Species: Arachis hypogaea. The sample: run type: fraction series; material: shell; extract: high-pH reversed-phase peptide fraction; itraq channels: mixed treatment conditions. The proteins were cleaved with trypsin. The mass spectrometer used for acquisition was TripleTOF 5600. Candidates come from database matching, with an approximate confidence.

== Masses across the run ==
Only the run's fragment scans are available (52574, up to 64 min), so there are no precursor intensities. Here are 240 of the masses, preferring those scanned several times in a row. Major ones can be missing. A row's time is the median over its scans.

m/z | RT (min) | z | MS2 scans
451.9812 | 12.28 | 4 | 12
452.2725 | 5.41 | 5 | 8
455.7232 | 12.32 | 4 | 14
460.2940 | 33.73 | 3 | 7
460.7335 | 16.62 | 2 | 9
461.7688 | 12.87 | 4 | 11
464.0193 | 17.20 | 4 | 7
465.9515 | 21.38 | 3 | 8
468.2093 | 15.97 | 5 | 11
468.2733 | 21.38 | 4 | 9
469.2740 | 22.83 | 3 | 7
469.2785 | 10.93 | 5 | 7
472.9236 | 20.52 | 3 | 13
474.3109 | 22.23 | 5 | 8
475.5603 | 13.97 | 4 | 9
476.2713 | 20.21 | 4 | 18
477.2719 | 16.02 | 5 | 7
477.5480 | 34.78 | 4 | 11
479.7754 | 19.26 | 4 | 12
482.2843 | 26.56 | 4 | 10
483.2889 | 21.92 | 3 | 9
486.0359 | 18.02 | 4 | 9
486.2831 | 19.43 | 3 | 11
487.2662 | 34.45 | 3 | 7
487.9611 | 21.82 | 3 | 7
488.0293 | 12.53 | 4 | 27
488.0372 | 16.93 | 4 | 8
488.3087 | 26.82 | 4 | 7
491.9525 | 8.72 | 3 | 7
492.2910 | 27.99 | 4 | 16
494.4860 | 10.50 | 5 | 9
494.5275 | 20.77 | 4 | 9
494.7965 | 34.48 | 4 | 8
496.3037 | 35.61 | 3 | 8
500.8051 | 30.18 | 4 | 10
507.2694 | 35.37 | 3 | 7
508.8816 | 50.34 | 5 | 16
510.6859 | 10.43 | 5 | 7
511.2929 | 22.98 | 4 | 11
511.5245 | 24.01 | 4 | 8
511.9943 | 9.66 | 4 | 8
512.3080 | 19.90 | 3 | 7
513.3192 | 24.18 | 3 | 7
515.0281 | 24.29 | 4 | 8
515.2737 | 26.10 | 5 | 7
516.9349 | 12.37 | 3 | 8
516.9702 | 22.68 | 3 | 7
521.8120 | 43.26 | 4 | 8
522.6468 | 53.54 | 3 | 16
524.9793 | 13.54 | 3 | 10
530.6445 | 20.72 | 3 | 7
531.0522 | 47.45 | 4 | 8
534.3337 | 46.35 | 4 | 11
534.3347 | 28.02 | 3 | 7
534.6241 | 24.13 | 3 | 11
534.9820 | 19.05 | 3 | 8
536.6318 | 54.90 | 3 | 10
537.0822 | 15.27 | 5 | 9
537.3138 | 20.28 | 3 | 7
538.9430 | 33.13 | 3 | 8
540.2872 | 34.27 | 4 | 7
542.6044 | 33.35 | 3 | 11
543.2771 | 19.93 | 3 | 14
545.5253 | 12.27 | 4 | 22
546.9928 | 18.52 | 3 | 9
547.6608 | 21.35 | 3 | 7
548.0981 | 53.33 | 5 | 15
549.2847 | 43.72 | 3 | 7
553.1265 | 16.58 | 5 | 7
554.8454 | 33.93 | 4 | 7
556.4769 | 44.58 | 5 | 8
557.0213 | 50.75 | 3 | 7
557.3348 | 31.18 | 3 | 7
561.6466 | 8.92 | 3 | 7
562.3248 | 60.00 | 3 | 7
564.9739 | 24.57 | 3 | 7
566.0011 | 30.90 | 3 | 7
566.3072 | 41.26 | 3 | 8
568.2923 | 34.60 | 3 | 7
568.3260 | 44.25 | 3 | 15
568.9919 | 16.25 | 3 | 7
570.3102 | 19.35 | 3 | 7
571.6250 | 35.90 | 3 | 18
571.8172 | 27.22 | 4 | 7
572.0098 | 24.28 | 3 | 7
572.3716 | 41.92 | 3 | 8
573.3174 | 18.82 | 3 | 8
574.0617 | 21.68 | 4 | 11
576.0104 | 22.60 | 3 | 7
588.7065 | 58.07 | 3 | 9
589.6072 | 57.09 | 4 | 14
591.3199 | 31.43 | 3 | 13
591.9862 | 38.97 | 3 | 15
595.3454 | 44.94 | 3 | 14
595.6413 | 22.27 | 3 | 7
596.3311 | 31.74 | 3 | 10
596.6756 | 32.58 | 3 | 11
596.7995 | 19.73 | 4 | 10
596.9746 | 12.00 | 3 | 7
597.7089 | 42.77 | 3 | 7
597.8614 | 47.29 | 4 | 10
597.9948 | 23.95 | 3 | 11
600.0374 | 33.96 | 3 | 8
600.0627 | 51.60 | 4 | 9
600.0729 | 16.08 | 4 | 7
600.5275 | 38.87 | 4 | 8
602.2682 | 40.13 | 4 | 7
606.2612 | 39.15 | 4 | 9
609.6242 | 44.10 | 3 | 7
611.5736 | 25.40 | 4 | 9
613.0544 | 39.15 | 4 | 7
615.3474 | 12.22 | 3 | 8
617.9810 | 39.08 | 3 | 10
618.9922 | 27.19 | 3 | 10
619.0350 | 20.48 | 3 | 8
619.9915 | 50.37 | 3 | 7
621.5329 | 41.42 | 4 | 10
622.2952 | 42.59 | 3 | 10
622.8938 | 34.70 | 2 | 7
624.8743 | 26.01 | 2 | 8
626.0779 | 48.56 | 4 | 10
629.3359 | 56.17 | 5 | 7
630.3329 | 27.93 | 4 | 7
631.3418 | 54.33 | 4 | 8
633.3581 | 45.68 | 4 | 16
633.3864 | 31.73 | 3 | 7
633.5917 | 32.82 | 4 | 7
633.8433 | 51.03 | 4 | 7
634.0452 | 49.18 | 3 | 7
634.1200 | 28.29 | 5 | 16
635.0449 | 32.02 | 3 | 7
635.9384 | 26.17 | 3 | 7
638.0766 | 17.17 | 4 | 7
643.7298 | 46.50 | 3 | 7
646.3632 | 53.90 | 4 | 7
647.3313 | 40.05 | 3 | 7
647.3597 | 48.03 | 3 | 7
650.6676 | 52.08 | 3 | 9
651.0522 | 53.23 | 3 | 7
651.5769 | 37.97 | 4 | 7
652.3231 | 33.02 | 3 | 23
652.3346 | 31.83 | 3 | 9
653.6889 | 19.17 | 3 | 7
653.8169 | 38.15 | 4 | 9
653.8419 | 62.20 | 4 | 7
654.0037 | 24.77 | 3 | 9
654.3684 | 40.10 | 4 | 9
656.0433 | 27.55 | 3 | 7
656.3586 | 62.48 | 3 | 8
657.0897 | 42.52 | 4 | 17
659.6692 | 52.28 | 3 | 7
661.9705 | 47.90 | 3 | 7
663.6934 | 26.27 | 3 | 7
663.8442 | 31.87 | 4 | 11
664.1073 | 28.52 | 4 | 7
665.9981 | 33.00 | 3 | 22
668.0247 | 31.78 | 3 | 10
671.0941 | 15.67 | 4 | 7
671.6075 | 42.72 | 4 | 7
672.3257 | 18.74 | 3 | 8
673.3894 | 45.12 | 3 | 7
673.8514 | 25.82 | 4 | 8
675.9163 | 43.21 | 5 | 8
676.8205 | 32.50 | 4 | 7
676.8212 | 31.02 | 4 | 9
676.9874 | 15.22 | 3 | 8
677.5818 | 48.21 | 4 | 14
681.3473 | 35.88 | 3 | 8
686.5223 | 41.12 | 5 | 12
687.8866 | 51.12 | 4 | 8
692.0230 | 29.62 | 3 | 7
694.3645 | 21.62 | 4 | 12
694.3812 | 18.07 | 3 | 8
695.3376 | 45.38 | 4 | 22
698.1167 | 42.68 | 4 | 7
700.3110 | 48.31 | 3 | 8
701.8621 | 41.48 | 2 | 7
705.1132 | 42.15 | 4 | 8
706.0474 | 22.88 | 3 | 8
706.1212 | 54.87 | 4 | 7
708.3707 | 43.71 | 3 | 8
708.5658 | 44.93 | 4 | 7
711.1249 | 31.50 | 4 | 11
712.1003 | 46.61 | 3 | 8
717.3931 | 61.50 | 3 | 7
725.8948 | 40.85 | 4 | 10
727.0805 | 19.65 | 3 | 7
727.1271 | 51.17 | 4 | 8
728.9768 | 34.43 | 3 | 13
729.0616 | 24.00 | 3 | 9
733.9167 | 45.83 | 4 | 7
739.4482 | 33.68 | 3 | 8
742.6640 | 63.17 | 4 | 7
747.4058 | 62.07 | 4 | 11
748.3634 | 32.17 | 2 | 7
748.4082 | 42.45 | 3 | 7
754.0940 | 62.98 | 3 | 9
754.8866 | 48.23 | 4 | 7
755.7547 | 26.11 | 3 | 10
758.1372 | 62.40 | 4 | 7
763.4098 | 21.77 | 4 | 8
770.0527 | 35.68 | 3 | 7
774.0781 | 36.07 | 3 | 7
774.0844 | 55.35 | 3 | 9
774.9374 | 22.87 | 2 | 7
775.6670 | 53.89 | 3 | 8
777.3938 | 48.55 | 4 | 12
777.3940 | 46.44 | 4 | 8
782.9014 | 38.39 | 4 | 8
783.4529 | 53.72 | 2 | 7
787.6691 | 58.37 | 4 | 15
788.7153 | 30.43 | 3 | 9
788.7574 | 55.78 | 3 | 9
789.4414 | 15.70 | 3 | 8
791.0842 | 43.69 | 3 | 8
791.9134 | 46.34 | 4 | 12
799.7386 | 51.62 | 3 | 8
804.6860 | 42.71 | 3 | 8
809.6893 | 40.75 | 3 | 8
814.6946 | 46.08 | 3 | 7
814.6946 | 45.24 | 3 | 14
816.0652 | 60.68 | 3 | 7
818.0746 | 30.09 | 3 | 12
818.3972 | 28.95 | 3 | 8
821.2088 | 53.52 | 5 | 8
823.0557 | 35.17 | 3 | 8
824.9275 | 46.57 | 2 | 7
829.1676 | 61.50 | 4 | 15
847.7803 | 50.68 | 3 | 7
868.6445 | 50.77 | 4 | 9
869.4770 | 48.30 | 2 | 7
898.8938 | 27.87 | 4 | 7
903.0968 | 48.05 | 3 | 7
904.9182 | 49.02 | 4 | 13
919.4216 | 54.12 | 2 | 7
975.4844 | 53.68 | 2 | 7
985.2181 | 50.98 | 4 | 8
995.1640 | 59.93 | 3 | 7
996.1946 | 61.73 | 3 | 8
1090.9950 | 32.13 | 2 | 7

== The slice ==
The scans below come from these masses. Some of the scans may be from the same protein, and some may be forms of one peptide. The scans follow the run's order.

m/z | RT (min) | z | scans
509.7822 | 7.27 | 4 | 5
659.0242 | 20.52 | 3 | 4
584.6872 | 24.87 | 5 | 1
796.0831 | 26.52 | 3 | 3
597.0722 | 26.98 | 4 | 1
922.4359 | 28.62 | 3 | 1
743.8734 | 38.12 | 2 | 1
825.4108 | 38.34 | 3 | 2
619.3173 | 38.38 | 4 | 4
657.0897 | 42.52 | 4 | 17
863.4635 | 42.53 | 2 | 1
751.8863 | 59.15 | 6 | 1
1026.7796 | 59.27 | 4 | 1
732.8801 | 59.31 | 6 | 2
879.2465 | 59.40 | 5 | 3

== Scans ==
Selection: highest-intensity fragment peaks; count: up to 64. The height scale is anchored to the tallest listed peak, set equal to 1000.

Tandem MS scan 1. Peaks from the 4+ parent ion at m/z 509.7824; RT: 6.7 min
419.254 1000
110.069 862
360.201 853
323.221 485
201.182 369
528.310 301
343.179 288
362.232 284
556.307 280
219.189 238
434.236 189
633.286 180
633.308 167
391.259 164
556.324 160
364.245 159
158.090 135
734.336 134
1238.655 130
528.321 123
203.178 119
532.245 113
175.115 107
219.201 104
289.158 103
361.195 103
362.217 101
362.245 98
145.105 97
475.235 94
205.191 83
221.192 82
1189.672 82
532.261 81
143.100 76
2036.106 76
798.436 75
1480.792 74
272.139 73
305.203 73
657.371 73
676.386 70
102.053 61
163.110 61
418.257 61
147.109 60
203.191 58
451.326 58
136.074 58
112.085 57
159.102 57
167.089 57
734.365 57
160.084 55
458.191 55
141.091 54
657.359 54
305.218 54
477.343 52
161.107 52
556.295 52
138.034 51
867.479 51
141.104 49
Best match: [iTRAQ8plex]-GGHELSK[iTRAQ8plex]STGNAGGR 99%
Protein: Superoxide dismutase [Cu-Zn] (Ahy_B06g081134, Q1HDS7)
Ion assignments:
110.069	Imm-H
112.085	Imm-R-NH3
158.090	y1-NH3
175.115	y1
272.139	y3-NH3
289.158	y3
343.179	b4^2
360.201	y4
362.232	b1
391.259	a2
419.254	b2
434.236	b6-H2O^2
528.321	a3
556.307	b3
676.386	y11^2
798.436	b5
867.479	b6-H2O
1238.655	y10
1480.792	y12
2036.106	prec

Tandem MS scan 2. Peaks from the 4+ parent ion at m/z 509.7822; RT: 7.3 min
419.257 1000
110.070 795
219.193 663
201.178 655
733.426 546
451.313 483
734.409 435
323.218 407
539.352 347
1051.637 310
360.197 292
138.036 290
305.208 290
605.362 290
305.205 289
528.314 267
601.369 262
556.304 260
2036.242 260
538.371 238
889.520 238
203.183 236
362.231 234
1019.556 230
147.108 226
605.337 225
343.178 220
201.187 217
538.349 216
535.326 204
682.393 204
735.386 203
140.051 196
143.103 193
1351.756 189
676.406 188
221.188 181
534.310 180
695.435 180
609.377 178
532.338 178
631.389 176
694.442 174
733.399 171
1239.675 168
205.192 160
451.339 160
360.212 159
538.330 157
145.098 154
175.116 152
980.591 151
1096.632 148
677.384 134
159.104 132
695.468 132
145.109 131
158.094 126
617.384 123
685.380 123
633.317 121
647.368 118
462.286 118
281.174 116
Same precursor as scan 1. Shared peaks include that scan's b1, b2, b3, b4^2, y1 and y4.
Best match: [iTRAQ8plex]-GGHELSK[iTRAQ8plex]STGNAGGR 90%
Protein: Superoxide dismutase [Cu-Zn] (Ahy_B06g081134, Q1HDS7)
Ion assignments:
110.070	Imm-H
158.094	y1-NH3
175.116	y1
305.208	tag ion
343.178	b4^2
360.197	y4
362.231	b1
419.257	b2
528.314	a3
556.304	b3
1351.756	y11

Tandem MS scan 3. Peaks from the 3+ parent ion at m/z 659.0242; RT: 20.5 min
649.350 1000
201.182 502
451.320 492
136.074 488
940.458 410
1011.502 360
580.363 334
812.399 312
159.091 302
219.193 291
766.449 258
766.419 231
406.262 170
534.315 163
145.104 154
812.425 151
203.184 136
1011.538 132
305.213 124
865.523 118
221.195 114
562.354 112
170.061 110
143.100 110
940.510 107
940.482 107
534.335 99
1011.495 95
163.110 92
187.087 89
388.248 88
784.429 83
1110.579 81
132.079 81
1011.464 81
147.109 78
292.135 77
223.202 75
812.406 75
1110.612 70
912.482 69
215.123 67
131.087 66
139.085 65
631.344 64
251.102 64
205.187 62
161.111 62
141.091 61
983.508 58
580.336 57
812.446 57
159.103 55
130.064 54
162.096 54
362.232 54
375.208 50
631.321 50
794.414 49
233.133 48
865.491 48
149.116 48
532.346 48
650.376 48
Best match: [iTRAQ8plex]-TQDYQAVVWEK[iTRAQ8plex] 99%
Protein: Cystatin domain-containing protein (Ahy_A04g021117, A0A445DJF9)
Ion assignments:
136.074	Imm-Y
159.091	Imm-W
305.213	tag ion
375.208	y3-NH3^2
406.262	b1
451.320	y1
534.315	b2
562.354	y2-H2O
580.363	y2
631.344	b3-H2O
649.350	b3
766.449	y3
794.414	b4-H2O
812.406	b4
865.523	y4
912.482	a5
940.458	b5
983.508	a6
1011.502	b6
1110.579	b7

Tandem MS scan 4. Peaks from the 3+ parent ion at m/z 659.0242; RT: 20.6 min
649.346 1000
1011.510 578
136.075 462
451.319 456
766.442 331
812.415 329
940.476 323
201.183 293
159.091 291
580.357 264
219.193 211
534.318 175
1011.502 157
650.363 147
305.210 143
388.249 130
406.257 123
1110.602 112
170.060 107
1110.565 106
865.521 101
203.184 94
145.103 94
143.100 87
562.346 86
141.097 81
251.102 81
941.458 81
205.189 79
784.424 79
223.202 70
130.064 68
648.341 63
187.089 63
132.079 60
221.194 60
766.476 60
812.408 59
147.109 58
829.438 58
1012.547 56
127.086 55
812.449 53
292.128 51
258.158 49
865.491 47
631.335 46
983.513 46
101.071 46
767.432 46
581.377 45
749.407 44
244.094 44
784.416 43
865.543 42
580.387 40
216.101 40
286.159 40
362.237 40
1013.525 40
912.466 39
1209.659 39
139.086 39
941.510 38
Same precursor as scan 3 and at about the same time. The peaks in common include scan 3's b4, b5, b6, b7, y1, y2, y3 and y4.
Best match: [iTRAQ8plex]-TQDYQAVVWEK[iTRAQ8plex] 99%
Protein: Cystatin domain-containing protein (Ahy_A04g021117, A0A445DJF9)
Ion assignments:
101.071	Imm-Q
136.075	Imm-Y
159.091	Imm-W
244.094	int(QD)
292.128	int(YQ)
305.210	tag ion
406.257	b1
451.319	y1
534.318	b2
562.346	y2-H2O
580.357	y2
631.335	b3-H2O
649.346	b3
749.407	y3-NH3
766.442	y3
784.416	a4
812.408	b4
865.521	y4
940.476	b5
983.513	a6
1011.502	b6
1110.565	b7
1209.659	b8

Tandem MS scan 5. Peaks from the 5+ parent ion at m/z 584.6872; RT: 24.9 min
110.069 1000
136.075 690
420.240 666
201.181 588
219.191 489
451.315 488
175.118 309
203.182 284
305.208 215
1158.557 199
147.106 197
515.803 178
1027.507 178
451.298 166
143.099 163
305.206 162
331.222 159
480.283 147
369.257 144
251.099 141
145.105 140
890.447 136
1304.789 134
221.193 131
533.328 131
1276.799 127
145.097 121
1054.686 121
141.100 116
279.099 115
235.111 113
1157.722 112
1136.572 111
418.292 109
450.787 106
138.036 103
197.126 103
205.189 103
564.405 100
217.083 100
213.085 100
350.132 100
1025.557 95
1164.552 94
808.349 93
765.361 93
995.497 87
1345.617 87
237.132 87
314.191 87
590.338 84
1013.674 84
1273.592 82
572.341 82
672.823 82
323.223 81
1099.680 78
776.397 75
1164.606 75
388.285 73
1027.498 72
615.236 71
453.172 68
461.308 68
Best match: [iTRAQ8plex]-DLQNNHHVAEIADYAVSEYDRR 90%
Protein: Cystatin domain-containing protein (Ahy_A04g021117, A0A445DJF9)
Ion assignments:
110.069	Imm-H
136.075	Imm-Y
175.118	y1
314.191	y2-NH3
331.222	y2
420.240	b1
533.328	b2
672.823	y11^2
808.349	y6-NH3
995.497	y8
1158.557	y9
1273.592	y10

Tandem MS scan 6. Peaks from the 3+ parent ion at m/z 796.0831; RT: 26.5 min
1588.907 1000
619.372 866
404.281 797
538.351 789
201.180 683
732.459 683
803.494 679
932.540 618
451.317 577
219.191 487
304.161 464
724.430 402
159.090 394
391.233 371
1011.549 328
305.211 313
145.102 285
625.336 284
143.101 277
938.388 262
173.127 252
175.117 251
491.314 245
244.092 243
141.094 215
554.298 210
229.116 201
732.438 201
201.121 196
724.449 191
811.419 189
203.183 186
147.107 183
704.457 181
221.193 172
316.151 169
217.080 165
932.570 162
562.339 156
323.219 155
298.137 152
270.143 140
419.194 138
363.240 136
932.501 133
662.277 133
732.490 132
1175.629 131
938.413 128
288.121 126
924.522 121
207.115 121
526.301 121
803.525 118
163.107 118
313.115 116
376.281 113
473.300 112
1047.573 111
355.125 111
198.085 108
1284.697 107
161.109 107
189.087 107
Best match: [iTRAQ8plex]-VSAGLAEN[Deamidated]QSLSEAWSK[iTRAQ8plex] 90% or [iTRAQ8plex]-VSAGLAENQ[Deamidated]SLSEAWSK[iTRAQ8plex] 5%
Protein: Photosystem II CP47 reaction center protein (psbB, A0A191UJ98)
Ion assignments, taking the likeliest candidate:
159.090	Imm-W
244.092	int(N[Deamidated]Q)
288.121	int(SEA)
305.211	tag ion
376.281	a1
404.281	b1
451.317	y1
473.300	b2-H2O
491.314	b2
538.351	y2
554.298	y7-NH3^2
619.372	b4
704.457	a5
724.430	y3
732.459	b5
803.494	b6
924.522	y5
932.540	b7
1011.549	y6
1047.573	b8
1175.629	b9

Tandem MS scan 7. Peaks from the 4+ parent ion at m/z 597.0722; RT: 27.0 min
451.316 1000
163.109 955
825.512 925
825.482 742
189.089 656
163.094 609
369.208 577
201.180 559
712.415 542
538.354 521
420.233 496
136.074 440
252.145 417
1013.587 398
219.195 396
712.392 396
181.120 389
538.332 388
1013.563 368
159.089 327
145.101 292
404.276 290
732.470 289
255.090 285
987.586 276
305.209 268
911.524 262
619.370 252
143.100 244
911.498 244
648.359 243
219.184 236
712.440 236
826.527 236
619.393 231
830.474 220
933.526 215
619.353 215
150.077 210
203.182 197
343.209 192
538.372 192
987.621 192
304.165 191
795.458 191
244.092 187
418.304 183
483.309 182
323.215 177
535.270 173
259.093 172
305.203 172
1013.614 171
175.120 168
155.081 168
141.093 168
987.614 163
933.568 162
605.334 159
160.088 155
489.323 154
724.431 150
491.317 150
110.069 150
Relative to scan 6, this peptide measures about 0.97 Da lighter. Shared peaks include that scan's b1, b2, b4, b5, y1, y2 and y3.
Best match: [iTRAQ8plex]-VSAGLAENQSLSEAWSK[iTRAQ8plex] 99%
Protein: Photosystem II CP47 reaction center protein (psbB, A0A191UJ98)
Ion assignments:
159.089	Imm-W
404.276	b1
451.316	y1
491.317	b2
538.354	y2
619.370	b4
724.431	y3
732.470	b5
795.458	y4

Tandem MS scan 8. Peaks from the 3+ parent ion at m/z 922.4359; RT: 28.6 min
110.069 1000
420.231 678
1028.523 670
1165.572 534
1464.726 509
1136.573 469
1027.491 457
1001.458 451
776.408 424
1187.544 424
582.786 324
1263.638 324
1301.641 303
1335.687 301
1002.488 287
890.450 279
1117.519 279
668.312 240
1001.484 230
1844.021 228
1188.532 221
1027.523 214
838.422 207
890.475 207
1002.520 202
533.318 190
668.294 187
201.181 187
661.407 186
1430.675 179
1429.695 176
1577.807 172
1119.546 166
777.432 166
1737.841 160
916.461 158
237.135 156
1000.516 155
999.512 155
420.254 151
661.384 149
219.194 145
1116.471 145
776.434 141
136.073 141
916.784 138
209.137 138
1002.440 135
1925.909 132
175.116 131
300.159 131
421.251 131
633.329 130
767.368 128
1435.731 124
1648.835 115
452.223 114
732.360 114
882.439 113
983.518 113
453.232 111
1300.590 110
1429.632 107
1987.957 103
Best match: [iTRAQ8plex]-DLQN[Deamidated]NHHVAEIADYAVSEYDR picked at isotope +1 85% or anything else 15%
Protein: Cystatin domain-containing protein (Ahy_A04g021117, A0A445DJF9)
Ion assignments:
110.069	Imm-H
136.073	Imm-Y
175.116	y1
420.231	b1
533.318	b2
582.786	b7^2
661.384	b3
732.360	b10^2
776.408	b4
890.450	b5
999.512	a6
1000.516	a6 isotope
1002.440	y8
1027.523	b6
1028.523	b6 isotope
1188.532	y10
1263.638	b8
1737.841	y15
1925.909	b14

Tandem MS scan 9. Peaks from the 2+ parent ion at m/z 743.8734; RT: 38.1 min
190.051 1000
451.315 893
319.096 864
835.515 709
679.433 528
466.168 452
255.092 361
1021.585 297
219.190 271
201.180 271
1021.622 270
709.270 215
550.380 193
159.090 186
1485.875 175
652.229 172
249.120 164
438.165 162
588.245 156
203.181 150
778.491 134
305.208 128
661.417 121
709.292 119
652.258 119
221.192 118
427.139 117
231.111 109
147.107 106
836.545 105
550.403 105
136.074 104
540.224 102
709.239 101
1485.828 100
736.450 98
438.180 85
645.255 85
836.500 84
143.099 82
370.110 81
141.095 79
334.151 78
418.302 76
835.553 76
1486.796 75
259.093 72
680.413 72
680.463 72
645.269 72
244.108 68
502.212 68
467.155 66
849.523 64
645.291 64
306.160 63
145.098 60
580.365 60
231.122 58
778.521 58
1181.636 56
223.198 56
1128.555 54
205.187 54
Best match: [Acetyl]-M[Oxidation]EFWGVEVK[iTRAQ8plex] 99%
Protein: C2H2-type domain-containing protein (Ahy_A06g027933, A0A445CQ48)
Ion assignments:
159.090	Imm-W
190.051	b1
244.108	int(WG)
305.208	tag ion
306.160	int(FW-CO)
319.096	b2
334.151	int(FW)
438.165	a3
451.315	y1
466.168	b3
550.380	y2
588.245	b4-CH4SO
652.229	b4
661.417	y3-H2O
679.433	y3
709.270	b5
778.491	y4
835.515	y5
1021.585	y6

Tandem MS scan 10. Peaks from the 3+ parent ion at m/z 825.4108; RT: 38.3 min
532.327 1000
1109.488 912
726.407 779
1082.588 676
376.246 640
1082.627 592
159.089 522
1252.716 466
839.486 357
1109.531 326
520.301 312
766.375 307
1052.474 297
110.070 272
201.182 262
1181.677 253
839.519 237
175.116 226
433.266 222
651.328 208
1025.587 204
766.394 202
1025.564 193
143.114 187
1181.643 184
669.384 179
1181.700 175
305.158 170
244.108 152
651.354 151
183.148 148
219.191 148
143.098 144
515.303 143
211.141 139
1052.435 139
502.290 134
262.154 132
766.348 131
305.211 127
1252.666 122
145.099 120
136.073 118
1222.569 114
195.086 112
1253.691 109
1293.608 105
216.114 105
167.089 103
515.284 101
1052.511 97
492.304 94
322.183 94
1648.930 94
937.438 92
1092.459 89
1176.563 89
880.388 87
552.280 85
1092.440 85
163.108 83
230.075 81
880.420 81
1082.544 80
Best match: [iTRAQ8plex]-AGSMDNGDGIAVGWLGHPIFR 99%
Protein: Photosystem II CP47 reaction center protein (psbB, A0A191UJ98)
Ion assignments:
110.070	Imm-H
159.089	Imm-W
175.116	y1
195.086	int(GH)
216.114	int(GW-CO)
230.075	int(DN)
244.108	int(GW)
305.158	y2-NH3
305.211	tag ion
322.183	y2
376.246	b1
433.266	b2
492.304	a3
502.290	b3-H2O
515.303	y4-NH3
520.301	b3
532.327	y4
651.354	b4
669.384	y5
726.407	y6
766.375	b5
839.486	y7
880.420	b6
937.438	b7
1025.564	y8
1052.474	b8
1082.588	y9
1092.459	b9-NH3
1109.488	b9
1181.643	y10
1222.569	b10
1252.716	y11
1293.608	b11

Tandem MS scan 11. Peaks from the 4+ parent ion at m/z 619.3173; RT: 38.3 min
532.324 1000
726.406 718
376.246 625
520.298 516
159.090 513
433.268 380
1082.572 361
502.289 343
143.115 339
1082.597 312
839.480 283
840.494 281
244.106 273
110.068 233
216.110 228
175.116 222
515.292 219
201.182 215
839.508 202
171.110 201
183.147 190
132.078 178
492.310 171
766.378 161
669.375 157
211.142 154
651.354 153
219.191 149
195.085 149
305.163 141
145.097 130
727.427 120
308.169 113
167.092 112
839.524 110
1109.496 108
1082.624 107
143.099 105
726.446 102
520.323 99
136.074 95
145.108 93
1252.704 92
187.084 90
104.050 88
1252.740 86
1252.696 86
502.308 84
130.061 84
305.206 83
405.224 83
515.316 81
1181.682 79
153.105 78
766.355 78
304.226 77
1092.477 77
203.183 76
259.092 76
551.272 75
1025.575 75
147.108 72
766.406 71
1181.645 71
The same neutral mass as scan 10, at another charge and at about the same time. The peaks in common include scan 10's y4, y5, y6, y7, y8, y9, y10 and y11.
Best match: [iTRAQ8plex]-AGSMDNGDGIAVGWLGHPIFR 99%
Protein: Photosystem II CP47 reaction center protein (psbB, A0A191UJ98)
Ion assignments:
104.050	Imm-M
110.068	Imm-H
159.090	Imm-W
175.116	y1
211.142	int(PI)
244.106	int(GW)
305.163	y2-NH3
308.169	int(LGH)
376.246	b1
405.224	int(LGHP)
433.268	b2
492.310	a3
502.289	b3-H2O
515.292	y4-NH3
520.298	b3
532.324	y4
651.354	b4
669.375	y5
726.406	y6
766.378	b5
839.480	y7
1025.575	y8
1082.597	y9
1092.477	b9-NH3
1109.496	b9
1181.645	y10
1252.696	y11

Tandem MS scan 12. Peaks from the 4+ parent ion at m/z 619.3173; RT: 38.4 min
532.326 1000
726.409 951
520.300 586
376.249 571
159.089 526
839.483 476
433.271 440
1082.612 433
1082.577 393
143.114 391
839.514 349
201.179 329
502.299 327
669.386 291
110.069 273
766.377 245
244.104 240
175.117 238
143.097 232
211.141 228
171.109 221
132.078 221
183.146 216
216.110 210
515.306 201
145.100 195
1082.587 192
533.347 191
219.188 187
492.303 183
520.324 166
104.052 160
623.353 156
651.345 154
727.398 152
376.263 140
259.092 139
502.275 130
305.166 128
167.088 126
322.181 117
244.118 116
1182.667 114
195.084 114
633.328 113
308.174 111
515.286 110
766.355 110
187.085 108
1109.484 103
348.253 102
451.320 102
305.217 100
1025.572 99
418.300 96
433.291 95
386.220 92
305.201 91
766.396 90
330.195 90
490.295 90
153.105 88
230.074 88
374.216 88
The same precursor as scan 11 and at about the same time. Recurring here: scan 11's b9, y1, y4, y5, y6, y7, y8 and y9.
Best match: [iTRAQ8plex]-AGSMDNGDGIAVGWLGHPIFR 99%
Protein: Photosystem II CP47 reaction center protein (psbB, A0A191UJ98)
Ion assignments:
104.052	Imm-M
110.069	Imm-H
175.117	y1
305.166	y2-NH3
308.174	int(LGH)
322.181	y2
348.253	a1
376.249	b1
433.271	b2
492.303	a3
502.299	b3-H2O
515.306	y4-NH3
520.300	b3
532.326	y4
623.353	a4
633.328	b4-H2O
651.345	b4
669.386	y5
726.409	y6
766.377	b5
839.483	y7
1025.572	y8
1082.587	y9
1109.484	b9

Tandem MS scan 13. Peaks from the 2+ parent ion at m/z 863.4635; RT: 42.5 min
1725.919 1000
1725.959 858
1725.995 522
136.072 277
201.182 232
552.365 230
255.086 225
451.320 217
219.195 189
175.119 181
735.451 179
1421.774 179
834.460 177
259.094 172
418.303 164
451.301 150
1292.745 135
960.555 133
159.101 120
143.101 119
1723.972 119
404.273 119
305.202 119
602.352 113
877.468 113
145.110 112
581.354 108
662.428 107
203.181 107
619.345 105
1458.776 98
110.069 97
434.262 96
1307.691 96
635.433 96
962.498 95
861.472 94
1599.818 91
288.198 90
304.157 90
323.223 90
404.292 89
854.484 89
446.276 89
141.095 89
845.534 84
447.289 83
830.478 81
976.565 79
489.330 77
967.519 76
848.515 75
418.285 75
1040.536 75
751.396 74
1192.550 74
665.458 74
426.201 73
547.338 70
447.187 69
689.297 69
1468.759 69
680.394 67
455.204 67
Best match: [iTRAQ8plex]-ESLTIQMPSFLR 90%
Protein: Glucose-1-phosphate adenylyltransferase (Ahy_A03g016516, A0A445E3G2)
Ion assignments:
175.119	y1
288.198	y2
434.262	b1
619.345	y5
830.478	b5-H2O
848.515	b5
854.484	prec-H2O^2
976.565	b6
1725.959	prec

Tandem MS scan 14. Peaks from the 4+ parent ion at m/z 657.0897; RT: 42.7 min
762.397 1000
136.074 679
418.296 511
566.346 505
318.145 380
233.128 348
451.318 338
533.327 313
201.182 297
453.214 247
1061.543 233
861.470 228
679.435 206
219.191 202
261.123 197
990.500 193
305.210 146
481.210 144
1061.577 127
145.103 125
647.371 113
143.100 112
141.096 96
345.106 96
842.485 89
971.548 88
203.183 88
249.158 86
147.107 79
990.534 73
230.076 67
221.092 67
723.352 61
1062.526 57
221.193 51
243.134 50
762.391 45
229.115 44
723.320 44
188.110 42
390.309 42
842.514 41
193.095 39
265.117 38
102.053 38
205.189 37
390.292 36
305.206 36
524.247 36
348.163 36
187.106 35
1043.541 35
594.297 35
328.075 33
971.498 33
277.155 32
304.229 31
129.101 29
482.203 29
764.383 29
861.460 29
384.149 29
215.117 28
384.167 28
Best match: no reliable match

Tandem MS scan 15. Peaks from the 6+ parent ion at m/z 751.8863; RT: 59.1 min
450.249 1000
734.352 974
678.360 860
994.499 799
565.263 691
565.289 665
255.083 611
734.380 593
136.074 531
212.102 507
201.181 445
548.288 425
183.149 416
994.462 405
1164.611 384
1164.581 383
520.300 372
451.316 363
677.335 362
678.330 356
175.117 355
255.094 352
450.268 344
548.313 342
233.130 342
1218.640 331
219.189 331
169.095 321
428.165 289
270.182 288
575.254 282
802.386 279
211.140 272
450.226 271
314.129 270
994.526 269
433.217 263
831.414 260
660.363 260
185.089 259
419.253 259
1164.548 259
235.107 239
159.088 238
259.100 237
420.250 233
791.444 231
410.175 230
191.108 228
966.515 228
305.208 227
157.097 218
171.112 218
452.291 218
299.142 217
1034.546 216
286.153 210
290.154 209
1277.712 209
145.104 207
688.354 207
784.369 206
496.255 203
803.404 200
Best match: [iTRAQ8plex]-NEEGPYIGLVIPNSFELNPLLQNPAYTPSENIIDFAGR 90%
Protein: Nucleoside phosphorylase domain-containing protein (Ahy_B10g104911, A0A444X720)
Ion assignments:
136.074	Imm-Y
175.117	y1
270.182	int(GLV)
286.153	y3-NH3
305.208	tag ion
419.253	b1
433.217	y4-NH3
450.249	y4
520.300	a2
548.288	b2
565.263	y5
677.335	b3
678.360	y6
734.352	b4
791.444	y7
831.414	b5
994.462	b6
994.499	y18-H2O^2
1034.546	y9
1164.581	b8

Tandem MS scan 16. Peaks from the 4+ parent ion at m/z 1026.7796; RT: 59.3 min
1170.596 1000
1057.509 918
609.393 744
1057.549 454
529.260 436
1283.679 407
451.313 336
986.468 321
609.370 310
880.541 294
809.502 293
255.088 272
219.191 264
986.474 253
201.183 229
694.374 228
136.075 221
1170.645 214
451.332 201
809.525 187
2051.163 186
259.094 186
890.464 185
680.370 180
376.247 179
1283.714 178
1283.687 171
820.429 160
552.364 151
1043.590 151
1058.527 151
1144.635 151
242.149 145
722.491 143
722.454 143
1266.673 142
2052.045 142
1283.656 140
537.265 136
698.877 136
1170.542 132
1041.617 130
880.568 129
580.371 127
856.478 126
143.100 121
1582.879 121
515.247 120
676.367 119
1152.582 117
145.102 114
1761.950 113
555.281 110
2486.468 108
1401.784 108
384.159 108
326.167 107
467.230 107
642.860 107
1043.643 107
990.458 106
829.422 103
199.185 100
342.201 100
Best match: [iTRAQ8plex]-AGSSSYEALLLDAGGTLLQLQNPVEQTYASIGTK[iTRAQ8plex] 90%
Protein: Haloacid dehalogenase-like hydrolase domain-containing protein 3 (Ahy_A05g024324, A0A445D5K5)
Ion assignments:
136.075	Imm-Y
242.149	int(LQ)
342.201	int(LLD)
376.247	b1
451.313	y1
552.364	y2
555.281	int(PVEQT)
609.393	y3
676.367	b5-H2O
694.374	b5
809.502	y5
856.478	y13^2
880.541	y6
986.474	b7
1043.590	y7
1057.509	b8
1144.635	y8
1152.582	b9-H2O
1170.596	b9
1283.679	b10

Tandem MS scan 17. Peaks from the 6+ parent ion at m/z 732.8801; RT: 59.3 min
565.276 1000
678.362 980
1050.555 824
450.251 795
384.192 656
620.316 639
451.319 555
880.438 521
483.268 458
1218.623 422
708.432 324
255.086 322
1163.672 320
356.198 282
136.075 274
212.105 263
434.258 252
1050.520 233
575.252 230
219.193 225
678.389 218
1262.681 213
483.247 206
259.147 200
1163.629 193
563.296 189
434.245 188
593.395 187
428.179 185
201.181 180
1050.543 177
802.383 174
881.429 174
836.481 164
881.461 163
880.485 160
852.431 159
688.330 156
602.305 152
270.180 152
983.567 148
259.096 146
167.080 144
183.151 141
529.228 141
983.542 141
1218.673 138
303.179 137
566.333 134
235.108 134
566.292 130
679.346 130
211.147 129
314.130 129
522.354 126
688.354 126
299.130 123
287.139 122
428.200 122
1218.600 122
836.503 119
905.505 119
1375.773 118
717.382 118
Against scan 15, this peptide measures about 114.04 Da lighter. Recurring here: scan 15's y4, y5 and y6. Shifted by that mass: scan 15's b2 to 434.258 (b1 here), b3 to 563.296 (b2 here), b4 to 620.316 (b3 here), b5 to 717.382 (b4 here), b6 to 880.438 (b5 here).
Best match: [iTRAQ8plex]-EEGPYIGLVIPNSFELNPLLQNPAYTPSENIIDFAGR 90%
Protein: Nucleoside phosphorylase domain-containing protein (Ahy_B10g104911, A0A444X720)
Ion assignments:
136.075	Imm-Y
270.180	int(GLV)
303.179	y3
428.179	int(PSEN)
434.258	b1
450.251	y4
563.296	b2
565.276	y5
566.333	int(PLLQN)
575.252	int(PNSFE)
602.305	b3-H2O
620.316	b3
678.362	y6
688.330	int(PNSFEL)
717.382	b4
880.438	b5
1050.543	b7
1163.629	b8
1218.623	y11
1262.681	b9
1375.773	b10

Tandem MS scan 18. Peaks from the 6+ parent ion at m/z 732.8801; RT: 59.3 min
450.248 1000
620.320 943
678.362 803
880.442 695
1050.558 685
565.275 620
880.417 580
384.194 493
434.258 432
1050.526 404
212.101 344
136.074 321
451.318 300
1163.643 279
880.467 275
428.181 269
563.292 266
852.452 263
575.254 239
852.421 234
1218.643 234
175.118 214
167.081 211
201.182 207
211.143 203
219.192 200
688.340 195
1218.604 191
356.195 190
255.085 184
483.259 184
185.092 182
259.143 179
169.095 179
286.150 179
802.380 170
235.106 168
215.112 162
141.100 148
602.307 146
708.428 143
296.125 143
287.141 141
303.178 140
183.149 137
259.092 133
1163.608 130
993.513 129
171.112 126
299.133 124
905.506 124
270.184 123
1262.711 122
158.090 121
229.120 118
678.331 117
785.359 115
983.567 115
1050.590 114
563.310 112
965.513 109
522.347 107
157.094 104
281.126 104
Same precursor as scan 17 and at about the same time. Recurring here: scan 17's b5, b7, b8, y3, y4, y5, y6 and y11.
Best match: [iTRAQ8plex]-EEGPYIGLVIPNSFELNPLLQNPAYTPSENIIDFAGR 90%
Protein: Nucleoside phosphorylase domain-containing protein (Ahy_B10g104911, A0A444X720)
Ion assignments:
136.074	Imm-Y
158.090	y1-NH3
167.081	int(PS-H2O)
171.112	int(IG)
175.118	y1
183.149	int(IP-CO)
185.092	int(PS)
211.143	int(IP)
212.101	int(PN)
215.112	y2-NH3
229.120	int(ID)
235.106	int(SF)
270.184	int(GLV)
281.126	int(PNS-H2O)
286.150	y3-NH3
299.133	int(PNS)
303.178	y3
356.195	int(LQN)
428.181	int(PSEN)
434.258	b1
450.248	y4
563.292	b2
565.275	y5
602.307	b3-H2O
620.320	b3
678.362	y6
880.442	b5
993.513	b6
1050.526	b7
1163.608	b8
1218.604	y11
1262.711	b9

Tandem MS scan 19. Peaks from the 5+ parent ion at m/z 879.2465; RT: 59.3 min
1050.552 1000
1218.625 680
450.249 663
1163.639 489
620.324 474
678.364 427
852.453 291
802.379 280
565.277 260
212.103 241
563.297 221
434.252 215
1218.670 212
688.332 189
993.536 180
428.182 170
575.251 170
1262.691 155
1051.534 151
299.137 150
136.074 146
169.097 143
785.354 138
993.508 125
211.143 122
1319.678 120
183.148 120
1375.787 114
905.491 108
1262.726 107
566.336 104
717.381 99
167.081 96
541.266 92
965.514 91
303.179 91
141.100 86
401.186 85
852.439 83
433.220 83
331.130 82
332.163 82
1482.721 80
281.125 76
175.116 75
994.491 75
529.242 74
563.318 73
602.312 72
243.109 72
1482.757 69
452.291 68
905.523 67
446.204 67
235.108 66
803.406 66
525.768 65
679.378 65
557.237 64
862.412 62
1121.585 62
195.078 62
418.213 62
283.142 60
The same neutral mass as scan 17, at another charge and at about the same time. The peaks in common include scan 17's b8, b9, b10, y3, y4, y5, y6 and y11.
Best match: [iTRAQ8plex]-EEGPYIGLVIPNSFELNPLLQNPAYTPSENIIDFAGR 99%
Protein: Nucleoside phosphorylase domain-containing protein (Ahy_B10g104911, A0A444X720)
Ion assignments:
136.074	Imm-Y
169.097	int(PA)
175.116	y1
211.143	int(IP)
212.103	int(PN)
235.108	int(SF)
243.109	int(QN)
281.125	int(PNS-H2O)
283.142	y5^2
299.137	int(PNS)
303.179	y3
332.163	int(PAY)
428.182	int(PSEN)
433.220	y4-NH3
434.252	b1
446.204	int(PNSF)
450.249	y4
452.291	int(PLLQ)
541.266	int(PSENI)
563.297	b2
565.277	y5
566.336	int(PLLQN)
575.251	int(PNSFE)
602.312	b3-H2O
620.324	b3
678.364	y6
688.332	int(PNSFEL)
717.381	b4
862.412	b5-H2O
905.491	y8
993.508	b6
994.491	y18-H2O^2
1050.552	b7
1051.534	y19-NH3^2
1121.585	y10
1163.639	b8
1218.625	y11
1262.691	b9
1319.678	y12
1375.787	b10
1482.721	y13

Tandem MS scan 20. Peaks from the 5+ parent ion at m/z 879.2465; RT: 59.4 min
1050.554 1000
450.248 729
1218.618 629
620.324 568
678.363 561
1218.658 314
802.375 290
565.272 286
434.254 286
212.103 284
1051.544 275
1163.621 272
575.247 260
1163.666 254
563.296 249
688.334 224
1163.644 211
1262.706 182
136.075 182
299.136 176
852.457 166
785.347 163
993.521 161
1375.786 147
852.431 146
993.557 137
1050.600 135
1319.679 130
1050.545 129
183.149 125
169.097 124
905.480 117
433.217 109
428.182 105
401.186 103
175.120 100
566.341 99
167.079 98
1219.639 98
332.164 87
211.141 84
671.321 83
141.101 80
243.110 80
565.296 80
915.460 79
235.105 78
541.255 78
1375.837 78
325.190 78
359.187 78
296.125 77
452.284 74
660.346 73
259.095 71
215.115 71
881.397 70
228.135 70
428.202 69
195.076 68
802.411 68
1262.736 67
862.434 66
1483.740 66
The same precursor as scan 19 and at about the same time. Shared peaks include scan 19's b10, y1, y4, y5, y6, y8, y11 and y12.
Best match: [iTRAQ8plex]-EEGPYIGLVIPNSFELNPLLQNPAYTPSENIIDFAGR 90%
Protein: Nucleoside phosphorylase domain-containing protein (Ahy_B10g104911, A0A444X720)
Ion assignments:
136.075	Imm-Y
169.097	int(PA)
175.120	y1
212.103	int(PN)
215.115	y2-NH3
228.135	int(LN)
243.110	int(QN)
299.136	int(PNS)
325.190	int(IPN)
332.164	int(PAY)
428.182	int(PSEN)
433.217	y4-NH3
434.254	b1
450.248	y4
563.296	b2
565.272	y5
575.247	int(PNSFE)
620.324	b3
660.346	y12^2
678.363	y6
688.334	int(PNSFEL)
862.434	b5-H2O
905.480	y8
993.521	b6
1050.545	b7
1051.544	y19-NH3^2
1163.621	b8
1218.618	y11
1262.706	b9
1319.679	y12
1375.786	b10

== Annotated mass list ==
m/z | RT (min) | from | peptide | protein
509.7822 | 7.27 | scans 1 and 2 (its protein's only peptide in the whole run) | [iTRAQ8plex]-GGHELSK[iTRAQ8plex]STGNAGGR | Superoxide dismutase [Cu-Zn] (Q1HDS7) (rests on one peptide)
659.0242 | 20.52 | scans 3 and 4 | [iTRAQ8plex]-TQDYQAVVWEK[iTRAQ8plex] | Cystatin domain-containing protein (A0A445DJF9)
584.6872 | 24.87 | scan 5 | [iTRAQ8plex]-DLQNNHHVAEIADYAVSEYDRR | Cystatin domain-containing protein (A0A445DJF9)
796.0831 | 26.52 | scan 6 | [iTRAQ8plex]-VSAGLAEN[Deamidated]QSLSEAWSK[iTRAQ8plex] (site uncertain) | psbB
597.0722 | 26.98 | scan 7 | [iTRAQ8plex]-VSAGLAENQSLSEAWSK[iTRAQ8plex] | psbB
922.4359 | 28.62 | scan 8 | [iTRAQ8plex]-DLQN[Deamidated]NHHVAEIADYAVSEYDR picked at isotope +1 | Cystatin domain-containing protein (A0A445DJF9)
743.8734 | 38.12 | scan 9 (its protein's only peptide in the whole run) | [Acetyl]-M[Oxidation]EFWGVEVK[iTRAQ8plex] | C2H2-type domain-containing protein (A0A445CQ48) (rests on one peptide)
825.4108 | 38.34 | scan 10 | [iTRAQ8plex]-AGSMDNGDGIAVGWLGHPIFR | psbB
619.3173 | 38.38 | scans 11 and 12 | [iTRAQ8plex]-AGSMDNGDGIAVGWLGHPIFR | psbB
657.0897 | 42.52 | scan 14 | unknown | -
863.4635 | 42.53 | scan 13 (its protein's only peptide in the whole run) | [iTRAQ8plex]-ESLTIQMPSFLR | Glucose-1-phosphate adenylyltransferase (A0A445E3G2) (rests on one peptide)
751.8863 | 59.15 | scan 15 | [iTRAQ8plex]-NEEGPYIGLVIPNSFELNPLLQNPAYTPSENIIDFAGR | Nucleoside phosphorylase domain-containing protein (A0A444X720)
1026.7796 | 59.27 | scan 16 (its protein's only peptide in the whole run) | [iTRAQ8plex]-AGSSSYEALLLDAGGTLLQLQNPVEQTYASIGTK[iTRAQ8plex] | Haloacid dehalogenase-like hydrolase domain-containing protein 3 (A0A445D5K5) (rests on one peptide)
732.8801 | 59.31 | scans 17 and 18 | [iTRAQ8plex]-EEGPYIGLVIPNSFELNPLLQNPAYTPSENIIDFAGR | Nucleoside phosphorylase domain-containing protein (A0A444X720)
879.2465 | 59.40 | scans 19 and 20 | [iTRAQ8plex]-EEGPYIGLVIPNSFELNPLLQNPAYTPSENIIDFAGR | Nucleoside phosphorylase domain-containing protein (A0A444X720)

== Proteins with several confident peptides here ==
- Scans 3, 4, 5 and 8: 3 peptides of Cystatin domain-containing protein (Ahy_A04g021117, A0A445DJF9). These scans cover residues 35-56 and 91-101 of its 116 residues.
- Scans 6, 7, 10, 11 and 12: 2 peptides of Photosystem II CP47 reaction center protein (psbB, A0A191UJ98). These scans cover residues 288-304 and 327-347 of its 508 residues.
- Scans 15, 17, 18, 19 and 20: 2 peptides of Nucleoside phosphorylase domain-containing protein (Ahy_B10g104911, A0A444X720). These scans cover residues 42-79 of its 357 residues.